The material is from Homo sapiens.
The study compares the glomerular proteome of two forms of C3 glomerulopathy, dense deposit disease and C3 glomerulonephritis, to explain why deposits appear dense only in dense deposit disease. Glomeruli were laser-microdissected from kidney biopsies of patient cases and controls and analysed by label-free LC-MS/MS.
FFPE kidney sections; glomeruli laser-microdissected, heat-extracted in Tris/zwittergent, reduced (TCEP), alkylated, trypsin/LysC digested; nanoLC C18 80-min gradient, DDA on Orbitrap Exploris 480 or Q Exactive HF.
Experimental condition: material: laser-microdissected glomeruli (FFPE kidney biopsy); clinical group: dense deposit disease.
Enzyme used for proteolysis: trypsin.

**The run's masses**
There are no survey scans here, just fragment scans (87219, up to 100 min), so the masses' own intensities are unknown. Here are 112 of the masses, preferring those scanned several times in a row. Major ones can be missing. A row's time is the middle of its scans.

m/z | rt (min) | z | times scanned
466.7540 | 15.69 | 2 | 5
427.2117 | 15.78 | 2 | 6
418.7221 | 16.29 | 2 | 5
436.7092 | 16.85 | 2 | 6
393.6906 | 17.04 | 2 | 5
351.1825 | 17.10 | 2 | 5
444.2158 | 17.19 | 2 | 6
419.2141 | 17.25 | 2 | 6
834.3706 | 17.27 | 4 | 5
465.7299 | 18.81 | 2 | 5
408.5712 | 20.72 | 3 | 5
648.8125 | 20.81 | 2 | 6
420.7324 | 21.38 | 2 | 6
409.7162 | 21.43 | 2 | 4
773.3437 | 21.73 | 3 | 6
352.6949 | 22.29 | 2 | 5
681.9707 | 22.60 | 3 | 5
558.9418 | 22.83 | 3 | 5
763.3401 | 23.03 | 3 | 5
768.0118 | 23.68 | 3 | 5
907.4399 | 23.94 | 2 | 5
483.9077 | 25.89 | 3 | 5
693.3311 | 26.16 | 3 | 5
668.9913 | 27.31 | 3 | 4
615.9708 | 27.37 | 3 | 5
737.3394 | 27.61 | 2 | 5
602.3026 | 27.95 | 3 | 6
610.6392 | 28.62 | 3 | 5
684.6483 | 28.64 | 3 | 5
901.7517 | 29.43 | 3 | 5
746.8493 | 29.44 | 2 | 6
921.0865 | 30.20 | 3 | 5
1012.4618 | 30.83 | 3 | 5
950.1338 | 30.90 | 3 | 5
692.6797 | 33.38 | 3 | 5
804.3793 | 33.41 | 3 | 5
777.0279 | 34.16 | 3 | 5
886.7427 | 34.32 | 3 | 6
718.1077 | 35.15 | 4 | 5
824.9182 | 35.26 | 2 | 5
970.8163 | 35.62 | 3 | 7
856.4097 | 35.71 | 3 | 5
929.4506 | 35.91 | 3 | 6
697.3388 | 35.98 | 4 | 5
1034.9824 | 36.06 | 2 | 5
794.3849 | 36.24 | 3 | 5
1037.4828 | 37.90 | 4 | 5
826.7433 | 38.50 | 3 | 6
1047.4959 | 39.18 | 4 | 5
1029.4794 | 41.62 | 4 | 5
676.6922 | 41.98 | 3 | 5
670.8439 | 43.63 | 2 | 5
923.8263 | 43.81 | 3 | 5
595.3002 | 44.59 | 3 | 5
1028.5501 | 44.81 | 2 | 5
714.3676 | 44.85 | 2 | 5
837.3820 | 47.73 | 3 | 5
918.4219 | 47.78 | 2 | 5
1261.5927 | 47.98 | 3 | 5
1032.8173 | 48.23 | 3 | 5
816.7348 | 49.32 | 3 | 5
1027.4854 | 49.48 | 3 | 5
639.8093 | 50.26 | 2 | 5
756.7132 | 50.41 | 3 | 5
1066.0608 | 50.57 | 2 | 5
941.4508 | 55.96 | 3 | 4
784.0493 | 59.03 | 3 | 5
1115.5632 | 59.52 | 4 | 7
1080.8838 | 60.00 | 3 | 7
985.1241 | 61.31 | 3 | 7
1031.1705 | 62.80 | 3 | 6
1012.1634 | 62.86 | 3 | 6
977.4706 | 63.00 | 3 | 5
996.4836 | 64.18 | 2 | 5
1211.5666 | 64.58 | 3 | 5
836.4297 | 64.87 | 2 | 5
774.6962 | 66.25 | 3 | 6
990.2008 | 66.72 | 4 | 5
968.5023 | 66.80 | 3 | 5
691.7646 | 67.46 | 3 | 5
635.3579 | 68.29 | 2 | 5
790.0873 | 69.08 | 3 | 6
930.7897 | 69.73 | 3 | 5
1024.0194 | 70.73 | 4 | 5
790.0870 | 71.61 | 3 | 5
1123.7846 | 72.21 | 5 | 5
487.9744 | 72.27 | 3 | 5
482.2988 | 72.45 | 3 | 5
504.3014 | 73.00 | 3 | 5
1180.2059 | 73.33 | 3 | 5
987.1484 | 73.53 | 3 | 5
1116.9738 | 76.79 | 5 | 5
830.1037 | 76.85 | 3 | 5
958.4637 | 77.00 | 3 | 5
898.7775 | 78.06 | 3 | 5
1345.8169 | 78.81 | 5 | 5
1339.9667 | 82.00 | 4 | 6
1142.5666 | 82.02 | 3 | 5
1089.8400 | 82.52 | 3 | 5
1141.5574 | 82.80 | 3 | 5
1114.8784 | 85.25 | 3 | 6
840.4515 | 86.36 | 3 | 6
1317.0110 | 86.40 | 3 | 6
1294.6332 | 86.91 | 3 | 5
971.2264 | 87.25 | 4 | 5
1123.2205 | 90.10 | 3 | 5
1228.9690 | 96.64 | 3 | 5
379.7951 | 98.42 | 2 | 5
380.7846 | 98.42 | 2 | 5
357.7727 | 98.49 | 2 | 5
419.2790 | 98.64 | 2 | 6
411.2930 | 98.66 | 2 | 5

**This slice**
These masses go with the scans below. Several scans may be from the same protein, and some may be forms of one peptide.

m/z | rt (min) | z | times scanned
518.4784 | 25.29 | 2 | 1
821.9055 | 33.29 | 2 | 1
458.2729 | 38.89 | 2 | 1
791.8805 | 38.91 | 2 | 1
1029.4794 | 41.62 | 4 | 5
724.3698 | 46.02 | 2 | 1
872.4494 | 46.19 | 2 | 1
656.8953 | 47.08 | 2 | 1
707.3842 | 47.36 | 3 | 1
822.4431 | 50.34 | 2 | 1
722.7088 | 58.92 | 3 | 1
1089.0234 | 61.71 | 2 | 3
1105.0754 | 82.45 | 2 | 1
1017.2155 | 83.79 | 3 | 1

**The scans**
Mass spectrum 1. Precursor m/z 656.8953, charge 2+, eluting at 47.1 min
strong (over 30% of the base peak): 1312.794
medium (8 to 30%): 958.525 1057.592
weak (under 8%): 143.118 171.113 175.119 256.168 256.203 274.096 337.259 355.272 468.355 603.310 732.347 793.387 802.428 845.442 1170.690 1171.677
What each peak is: no assignments
Proposed sequence: unassigned

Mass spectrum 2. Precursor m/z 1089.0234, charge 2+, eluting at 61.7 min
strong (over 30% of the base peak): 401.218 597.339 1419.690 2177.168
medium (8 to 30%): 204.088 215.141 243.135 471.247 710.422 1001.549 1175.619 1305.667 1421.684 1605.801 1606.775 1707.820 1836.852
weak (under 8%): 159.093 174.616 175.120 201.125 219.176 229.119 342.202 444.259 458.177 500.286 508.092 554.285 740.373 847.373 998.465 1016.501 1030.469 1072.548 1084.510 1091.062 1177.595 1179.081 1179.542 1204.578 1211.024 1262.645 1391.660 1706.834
What each peak is: 175.120 [y1] | 401.218 [y3] | 500.286 [y4] | 597.339 [y5] | 710.422 [y6] | 1001.549 [y9] | 1175.619 [y11] | 1419.690 [y13] | 1706.834 [y15] | 243.135 [b2] | 342.202 [b3] | 471.247 [b4] | 554.285 [b5-18] | 740.373 [b6-18] | 215.141 [a2] | 201.125 [internal VE-28] | 229.119 [internal VE] | 159.093 [imm W]
Proposed sequence: EIVETWDESSGSFLPVPER, near certain, 99%
Source protein: Collagen alpha-1(VII) chain (COL7A1, Q02388)

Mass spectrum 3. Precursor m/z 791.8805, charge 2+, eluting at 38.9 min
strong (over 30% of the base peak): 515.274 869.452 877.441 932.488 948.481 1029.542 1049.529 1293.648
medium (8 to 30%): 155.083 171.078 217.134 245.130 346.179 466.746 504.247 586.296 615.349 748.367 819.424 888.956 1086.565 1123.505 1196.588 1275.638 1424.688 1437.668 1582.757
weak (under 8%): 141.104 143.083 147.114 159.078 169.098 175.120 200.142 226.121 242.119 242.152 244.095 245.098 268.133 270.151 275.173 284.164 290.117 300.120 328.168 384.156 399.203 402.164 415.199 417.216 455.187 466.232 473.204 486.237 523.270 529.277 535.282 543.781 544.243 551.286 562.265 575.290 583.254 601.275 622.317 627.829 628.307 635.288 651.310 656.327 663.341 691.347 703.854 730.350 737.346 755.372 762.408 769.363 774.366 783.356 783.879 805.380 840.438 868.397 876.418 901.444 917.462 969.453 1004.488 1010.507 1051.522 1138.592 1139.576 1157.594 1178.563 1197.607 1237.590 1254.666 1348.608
What each peak is: 175.120 [y1] | 535.282 [y5] | 622.317 [y6] | 877.441 [y9] | 948.481 [y10] | 1049.529 [y11] | 1196.588 [y12] | 1293.648 [y13] | 1424.688 [y14] | 748.367 [y15^2+] | 159.078 [b2] | 290.117 [b3] | 635.288 [b6] | 466.232 [y10-17^2+] | 1275.638 [y13-18] | 1582.757 [precursor] | 328.168 [internal PFT-18] | 346.179 [internal PFT] | 417.216 [internal PFTA] | 504.247 [internal PFTAS]
Proposed sequence: SAMPFTASPASSTTAR, near certain, 99%
Source protein: PDZ and LIM domain protein 1 (PDLIM1, O00151)

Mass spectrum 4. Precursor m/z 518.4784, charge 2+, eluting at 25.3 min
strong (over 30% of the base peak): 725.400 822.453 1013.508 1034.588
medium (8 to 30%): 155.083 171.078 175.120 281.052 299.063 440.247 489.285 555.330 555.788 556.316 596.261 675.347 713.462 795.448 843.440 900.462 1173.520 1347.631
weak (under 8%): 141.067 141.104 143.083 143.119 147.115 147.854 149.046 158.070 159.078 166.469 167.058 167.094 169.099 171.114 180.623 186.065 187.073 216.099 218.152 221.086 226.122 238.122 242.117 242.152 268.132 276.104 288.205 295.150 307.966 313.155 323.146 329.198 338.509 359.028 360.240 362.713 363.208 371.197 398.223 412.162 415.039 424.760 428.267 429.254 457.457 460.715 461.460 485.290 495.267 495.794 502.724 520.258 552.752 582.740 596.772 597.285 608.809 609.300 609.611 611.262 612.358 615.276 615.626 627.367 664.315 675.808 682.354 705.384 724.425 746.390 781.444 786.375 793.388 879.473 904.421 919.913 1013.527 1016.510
What each peak is: no assignments
Proposed sequence: none found

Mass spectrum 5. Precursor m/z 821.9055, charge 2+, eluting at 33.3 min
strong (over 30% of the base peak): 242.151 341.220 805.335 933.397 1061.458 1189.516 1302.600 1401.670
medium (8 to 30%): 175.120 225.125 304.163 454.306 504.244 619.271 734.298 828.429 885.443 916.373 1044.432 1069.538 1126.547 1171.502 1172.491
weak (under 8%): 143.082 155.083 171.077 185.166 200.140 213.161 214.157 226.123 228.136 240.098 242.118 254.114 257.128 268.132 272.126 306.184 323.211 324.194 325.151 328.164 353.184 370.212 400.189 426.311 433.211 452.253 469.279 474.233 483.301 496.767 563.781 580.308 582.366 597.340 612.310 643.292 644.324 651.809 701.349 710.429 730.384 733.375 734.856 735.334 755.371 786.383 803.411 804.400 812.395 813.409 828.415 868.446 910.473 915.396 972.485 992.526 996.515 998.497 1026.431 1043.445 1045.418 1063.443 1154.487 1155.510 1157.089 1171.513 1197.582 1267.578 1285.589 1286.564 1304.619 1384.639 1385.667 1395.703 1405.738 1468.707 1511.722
What each peak is: 175.120 [y1] | 304.163 [y2] | 433.211 [y3] | 504.244 [y4] | 619.271 [y5] | 734.298 [y6] | 805.335 [y7] | 933.397 [y8] | 1061.458 [y9] | 1189.516 [y10] | 1302.600 [y11] | 651.809 [y11^2+] | 1401.670 [y12] | 242.151 [b2] | 341.220 [b3] | 454.306 [b4] | 582.366 [b5] | 710.429 [b6] | 1468.707 [b13] | 915.396 [y8-18] | 916.373 [y8-17] | 1043.445 [y9-18] | 1044.432 [y9-17] | 1171.502 [y10-18] | 1172.491 [y10-17] | 643.292 [y11-17^2+] | 1384.639 [y12-17] | 1511.722 [y13-18] | 225.125 [b2-17] | 323.211 [b3-18] | 324.194 [b3-17] | 214.157 [a2] | 426.311 [a4] | 185.166 [internal VL-28] | 200.140 [internal QV-28] | 213.161 [internal VL] | 228.136 [internal QV] | 257.128 [internal QQ] | 328.164 [internal QQA] | 370.212 [internal LQQ] | 469.279 [internal QVLQ]
Proposed sequence: IQVLQQQADDAEER, near certain, 99%
Source protein: Isoform 2 of Tropomyosin alpha-3 chain (TPM3, P06753-2) (or a close relative)

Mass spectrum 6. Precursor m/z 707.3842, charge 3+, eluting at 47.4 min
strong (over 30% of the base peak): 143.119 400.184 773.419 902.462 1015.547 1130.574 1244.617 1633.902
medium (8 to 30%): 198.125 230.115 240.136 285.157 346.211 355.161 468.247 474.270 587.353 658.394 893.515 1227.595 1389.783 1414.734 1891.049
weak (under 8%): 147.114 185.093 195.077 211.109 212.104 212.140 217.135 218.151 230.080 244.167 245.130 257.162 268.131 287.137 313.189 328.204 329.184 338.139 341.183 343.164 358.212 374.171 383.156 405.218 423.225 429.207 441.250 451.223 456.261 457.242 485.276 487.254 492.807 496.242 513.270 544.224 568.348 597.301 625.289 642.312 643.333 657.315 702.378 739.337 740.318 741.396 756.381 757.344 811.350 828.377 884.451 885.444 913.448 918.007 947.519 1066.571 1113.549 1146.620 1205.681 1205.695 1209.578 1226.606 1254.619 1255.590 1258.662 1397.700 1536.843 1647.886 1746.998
What each peak is: 147.114 [y1] | 244.167 [y2] | 358.212 [y3] | 568.348 [y5] | 893.515 [y8] | 1205.695 [y11] | 1389.783 [y13] | 1536.843 [y14] | 1633.902 [y15] | 1746.998 [y16] | 1891.049 [y18] | 230.115 [b2] | 287.137 [b3] | 374.171 [b4] | 487.254 [b5] | 341.183 [y3-17] | 212.104 [b2-18]
Proposed sequence: TQGSLPFPSPSKPVEPLNPK, near certain, 99%
Source protein: Podocin (NPHS2, Q9NP85)

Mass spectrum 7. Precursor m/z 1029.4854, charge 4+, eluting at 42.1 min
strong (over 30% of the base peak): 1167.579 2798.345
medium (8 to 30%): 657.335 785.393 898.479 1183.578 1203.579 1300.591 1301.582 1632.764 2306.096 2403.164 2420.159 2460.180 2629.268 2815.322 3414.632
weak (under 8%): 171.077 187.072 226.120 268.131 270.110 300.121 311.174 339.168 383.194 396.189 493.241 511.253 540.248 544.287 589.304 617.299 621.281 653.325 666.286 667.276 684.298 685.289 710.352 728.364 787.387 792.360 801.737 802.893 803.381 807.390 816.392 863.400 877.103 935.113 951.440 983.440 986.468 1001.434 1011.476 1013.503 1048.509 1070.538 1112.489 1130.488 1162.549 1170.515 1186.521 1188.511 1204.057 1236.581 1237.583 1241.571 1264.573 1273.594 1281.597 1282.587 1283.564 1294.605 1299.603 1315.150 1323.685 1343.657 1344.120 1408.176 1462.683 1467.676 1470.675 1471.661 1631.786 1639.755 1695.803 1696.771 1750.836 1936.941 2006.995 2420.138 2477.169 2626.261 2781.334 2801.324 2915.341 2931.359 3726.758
What each peak is: no assignments
Proposed sequence: unidentified

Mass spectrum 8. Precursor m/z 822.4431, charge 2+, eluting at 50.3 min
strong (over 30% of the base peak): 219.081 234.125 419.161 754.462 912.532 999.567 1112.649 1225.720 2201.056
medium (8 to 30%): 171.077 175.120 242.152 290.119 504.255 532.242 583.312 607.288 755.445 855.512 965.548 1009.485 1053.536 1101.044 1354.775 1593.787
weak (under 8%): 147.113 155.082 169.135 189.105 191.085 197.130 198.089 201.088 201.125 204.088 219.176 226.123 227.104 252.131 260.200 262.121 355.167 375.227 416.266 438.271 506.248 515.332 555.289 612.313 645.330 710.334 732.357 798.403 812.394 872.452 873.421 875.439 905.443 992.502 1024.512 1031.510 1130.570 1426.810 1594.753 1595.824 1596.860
What each peak is: 175.120 [y1] | 416.266 [y3] | 515.332 [y4] | 754.462 [y7] | 855.512 [y8] | 912.532 [y9] | 999.567 [y10] | 1112.649 [y11] | 1225.720 [y12] | 1354.775 [y13] | 219.081 [b2] | 290.119 [b3] | 419.161 [b4] | 532.242 [b5] | 645.330 [b6] | 732.357 [b7] | 155.082 [b2-64] | 191.085 [a2] | 262.121 [a3] | 504.255 [a5] | 201.088 [internal AE] | 201.125 [internal LS] | 242.152 [internal QL]
Proposed sequence: M(+15.99)AAEILSGTPAAVQLR, near certain, 99%
Source protein: Podocin (NPHS2, Q9NP85)

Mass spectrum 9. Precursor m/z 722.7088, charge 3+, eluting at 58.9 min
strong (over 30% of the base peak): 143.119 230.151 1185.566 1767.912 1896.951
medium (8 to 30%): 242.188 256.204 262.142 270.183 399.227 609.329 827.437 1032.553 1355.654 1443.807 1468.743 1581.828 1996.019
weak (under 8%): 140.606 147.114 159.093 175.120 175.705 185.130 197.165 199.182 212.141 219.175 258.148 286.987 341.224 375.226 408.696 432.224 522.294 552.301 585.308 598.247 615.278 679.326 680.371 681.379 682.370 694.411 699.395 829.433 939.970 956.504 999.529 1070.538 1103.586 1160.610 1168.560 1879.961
What each peak is: 175.120 [y1] | 699.395 [y6] | 1355.654 [y12] | 1468.743 [y13] | 1581.828 [y14] | 1767.912 [y15] | 1896.951 [y16] | 1996.019 [y17] | 270.183 [b2] | 399.227 [b3] | 585.308 [b4] | 681.379 [y6-18] | 682.370 [y6-17] | 939.970 [y16-18^2+] | 143.119 [a1] | 242.188 [a2] | 341.224 [internal IVQ] | 159.093 [imm W]
Proposed sequence: (+57.02)-LVEWIIVQC(+57.02)GPDVGRPDR, toss-up, 40%; something else, toss-up, 60%
Source protein: Transgelin (TAGLN, Q01995), if the peptide is right

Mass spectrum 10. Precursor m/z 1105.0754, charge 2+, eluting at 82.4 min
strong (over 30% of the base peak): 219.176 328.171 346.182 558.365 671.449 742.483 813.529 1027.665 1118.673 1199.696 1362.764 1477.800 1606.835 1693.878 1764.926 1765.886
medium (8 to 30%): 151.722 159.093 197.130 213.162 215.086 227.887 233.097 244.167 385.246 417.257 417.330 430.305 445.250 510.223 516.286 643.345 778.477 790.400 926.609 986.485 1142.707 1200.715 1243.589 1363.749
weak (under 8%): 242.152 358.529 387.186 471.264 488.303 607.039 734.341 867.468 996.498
What each peak is: 430.305 [y4] | 558.365 [y5] | 671.449 [y6] | 742.483 [y7] | 813.529 [y8] | 926.609 [y9] | 1027.665 [y10] | 1199.696 [y12] | 1362.764 [y13] | 1477.800 [y14] | 1606.835 [y15] | 1693.878 [y16] | 1764.926 [y17] | 233.097 [b2] | 346.182 [b3] | 445.250 [b4] | 516.286 [b5] | 215.086 [b2-18] | 328.171 [b3-18] | 417.257 [a4] | 213.162 [internal LV] | 242.152 [internal IQ] | 385.246 [internal TLVA]
Proposed sequence: MTLVASEDYGDTLAAIQGLLK, near certain, 99%
Source protein: Spectrin alpha chain, non-erythrocytic 1 (SPTAN1, Q13813)

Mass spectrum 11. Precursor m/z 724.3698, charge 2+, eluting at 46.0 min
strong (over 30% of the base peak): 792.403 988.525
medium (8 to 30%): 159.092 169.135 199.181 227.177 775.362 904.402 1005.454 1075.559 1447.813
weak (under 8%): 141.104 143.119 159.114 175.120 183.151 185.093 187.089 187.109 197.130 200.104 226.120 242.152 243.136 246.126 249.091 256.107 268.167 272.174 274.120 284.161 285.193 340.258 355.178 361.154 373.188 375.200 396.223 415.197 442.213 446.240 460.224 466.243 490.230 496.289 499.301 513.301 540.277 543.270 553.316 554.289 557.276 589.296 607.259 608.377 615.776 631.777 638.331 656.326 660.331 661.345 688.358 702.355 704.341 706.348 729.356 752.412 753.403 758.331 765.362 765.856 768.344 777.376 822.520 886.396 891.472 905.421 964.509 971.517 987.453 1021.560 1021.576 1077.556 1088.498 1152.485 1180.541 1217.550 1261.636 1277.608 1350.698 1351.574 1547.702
What each peak is: 175.120 [y1] | 466.243 [y3] | 638.331 [y5] | 792.403 [y7] | 891.472 [y8] | 446.240 [y8^2+] | 988.525 [y9] | 1075.559 [y10] | 1261.636 [y11] | 187.109 [b2] | 373.188 [b3] | 460.224 [b4] | 557.276 [b5] | 753.403 [b7] | 355.178 [b3-18] | 442.213 [b4-18] | 159.114 [a2] | 169.135 [internal PV-28] | 185.093 [internal SP] | 197.130 [internal PV] | 226.120 [internal PGA] | 246.126 [internal SW-28] | 256.107 [internal SW-18] | 274.120 [internal SW] | 284.161 [internal SPV] | 361.154 [internal SWS] | 159.092 [imm W]
Proposed sequence: VSWSPVPGATQYR, near certain, 99%
Source protein: Collagen alpha-1(VII) chain (COL7A1, Q02388)
Likely interfering peptide: ILLQGTPVAQM(+15.99)TEDAVDAER [z=3] - 227.177 [b2] | 340.258 [b3] | 375.200 [y3] | 490.230 [y4] | 589.296 [y5] | 660.331 [y6] | 775.362 [y7] | 904.402 [y8] | 1005.454 [y9] | 1152.485 [y10] | 1547.702 [y14]

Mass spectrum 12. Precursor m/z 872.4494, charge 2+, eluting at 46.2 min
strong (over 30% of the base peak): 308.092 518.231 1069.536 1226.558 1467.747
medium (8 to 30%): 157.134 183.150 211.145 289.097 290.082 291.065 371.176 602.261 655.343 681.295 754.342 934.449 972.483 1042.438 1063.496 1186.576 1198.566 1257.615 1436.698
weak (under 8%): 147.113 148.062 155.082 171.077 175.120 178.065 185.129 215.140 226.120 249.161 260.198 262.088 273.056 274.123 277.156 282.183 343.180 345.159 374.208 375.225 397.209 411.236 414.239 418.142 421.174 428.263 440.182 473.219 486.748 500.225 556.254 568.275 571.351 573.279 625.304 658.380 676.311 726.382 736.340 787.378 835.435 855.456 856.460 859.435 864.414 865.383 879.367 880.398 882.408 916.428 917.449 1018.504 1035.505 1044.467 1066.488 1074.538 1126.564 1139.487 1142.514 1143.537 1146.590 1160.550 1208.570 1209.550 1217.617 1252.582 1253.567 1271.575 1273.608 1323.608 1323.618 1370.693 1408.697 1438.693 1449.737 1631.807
What each peak is: 147.113 [y1] | 260.198 [y2] | 375.225 [y3] | 571.351 [y5] | 658.380 [y6] | 1186.576 [y11] | 1257.615 [y12] | 1370.693 [y13] | 1467.747 [y14] | 277.156 [b2] | 374.208 [b3] | 1449.737 [y14-18] | 655.343 [b6-18] | 249.161 [a2]
Proposed sequence: LYPIAN(+0.98)GNNQSPVDIK, likely, 80%; LYPIANGNN(+0.98)QSPVDIK, long shot, 5%; LYPIANGN(+0.98)NQSPVDIK, long shot, 5%
The fragments leave the site open.
Source protein: Carbonic anhydrase 1 (CA1, P00915)

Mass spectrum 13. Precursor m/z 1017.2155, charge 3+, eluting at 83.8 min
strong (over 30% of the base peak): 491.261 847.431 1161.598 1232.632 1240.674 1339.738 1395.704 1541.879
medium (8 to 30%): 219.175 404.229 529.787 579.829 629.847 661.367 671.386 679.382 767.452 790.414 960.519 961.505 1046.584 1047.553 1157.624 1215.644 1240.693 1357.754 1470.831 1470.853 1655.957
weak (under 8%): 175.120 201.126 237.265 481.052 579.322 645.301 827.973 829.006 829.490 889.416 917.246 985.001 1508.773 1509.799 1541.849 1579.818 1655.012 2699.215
What each peak is: 175.120 [y1] | 404.229 [y4] | 491.261 [y5] | 661.367 [y7] | 790.414 [y8] | 847.431 [y9] | 960.519 [y10] | 1047.553 [y11] | 1161.598 [y12] | 1232.632 [y13] | 1395.704 [y14] | 1508.773 [y15] | 1579.818 [y16] | 767.452 [b7] | 529.787 [b9^2+] | 1157.624 [b10] | 579.322 [b10^2+] | 629.847 [b11^2+] | 1357.754 [b12] | 679.382 [b12^2+] | 1470.831 [b13] | 1541.879 [b14] | 1240.674 [b11-18] | 1339.738 [b12-18] | 201.126 [internal VT]
Proposed sequence: GLRPLTEYQVTVIALYANSIGEAVSGTAR, near certain, 99%
Source protein: Collagen alpha-1(VII) chain (COL7A1, Q02388)

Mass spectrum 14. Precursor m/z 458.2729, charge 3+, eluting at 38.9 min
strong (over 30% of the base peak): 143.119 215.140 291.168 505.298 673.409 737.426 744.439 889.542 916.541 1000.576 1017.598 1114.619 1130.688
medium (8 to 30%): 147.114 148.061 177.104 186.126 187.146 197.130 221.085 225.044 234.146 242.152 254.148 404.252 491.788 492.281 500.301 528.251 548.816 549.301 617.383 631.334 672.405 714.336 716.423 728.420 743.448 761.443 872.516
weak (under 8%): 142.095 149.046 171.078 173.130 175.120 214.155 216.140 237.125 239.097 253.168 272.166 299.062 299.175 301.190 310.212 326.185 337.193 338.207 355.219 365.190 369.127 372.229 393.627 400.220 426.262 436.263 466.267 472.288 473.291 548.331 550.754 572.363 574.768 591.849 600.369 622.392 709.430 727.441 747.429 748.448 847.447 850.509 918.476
What each peak is: 147.114 [y1] | 234.146 [y2] | 291.168 [y3] | 404.252 [y4] | 505.298 [y5] | 747.429 [y7] | 889.542 [y8] | 1017.598 [y9] | 1130.688 [y10] | 622.392 [y11^2+] | 600.369 [y6-18] | 872.516 [y8-17] | 1000.576 [y9-17] | 500.301 [y9-18^2+] | 338.207 [b3-18] | 466.267 [b4-18] | 737.426 [b6-18] | 850.509 [b7-18] | 215.140 [a2] | 400.220 [internal QK(+14.02)E]
Proposed sequence: ELIQK(+14.02)ELTIGSK, toss-up, 55%; ELIQKE(+14.02)LTIGSK, long shot, 35%
The fragments leave the site open.
Source protein: Protein S100-A6 (S100A6, P06703)

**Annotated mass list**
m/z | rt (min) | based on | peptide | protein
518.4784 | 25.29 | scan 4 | unknown | -
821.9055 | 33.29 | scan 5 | IQVLQQQADDAEER | TPM3 (or a close relative)
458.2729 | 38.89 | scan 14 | ELIQK(+14.02)ELTIGSK (site uncertain) | S100A6
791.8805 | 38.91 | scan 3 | SAMPFTASPASSTTAR | PDLIM1
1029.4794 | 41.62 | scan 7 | unknown | -
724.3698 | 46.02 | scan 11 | VSWSPVPGATQYR | COL7A1
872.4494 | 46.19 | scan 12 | LYPIAN(+0.98)GNNQSPVDIK (site uncertain) | CA1
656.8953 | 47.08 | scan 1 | unknown | -
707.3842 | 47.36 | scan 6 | TQGSLPFPSPSKPVEPLNPK | NPHS2
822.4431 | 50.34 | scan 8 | M(+15.99)AAEILSGTPAAVQLR | NPHS2
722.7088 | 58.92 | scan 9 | (+57.02)-LVEWIIVQC(+57.02)GPDVGRPDR (only a guess) | TAGLN, if the peptide is right
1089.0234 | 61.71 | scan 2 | EIVETWDESSGSFLPVPER | COL7A1
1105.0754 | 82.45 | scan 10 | MTLVASEDYGDTLAAIQGLLK | SPTAN1
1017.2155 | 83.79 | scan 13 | GLRPLTEYQVTVIALYANSIGEAVSGTAR | COL7A1

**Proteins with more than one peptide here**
- Scans 2, 11 and 13: 3 peptides of Collagen alpha-1(VII) chain (COL7A1, Q02388). These scans cover residues 296-324, 526-538 and 1958-1976 of its 2944 residues.
- Scans 6 and 8: 2 peptides of Podocin (NPHS2, Q9NP85). These scans cover residues 307-322 and 357-376 of its 383 residues.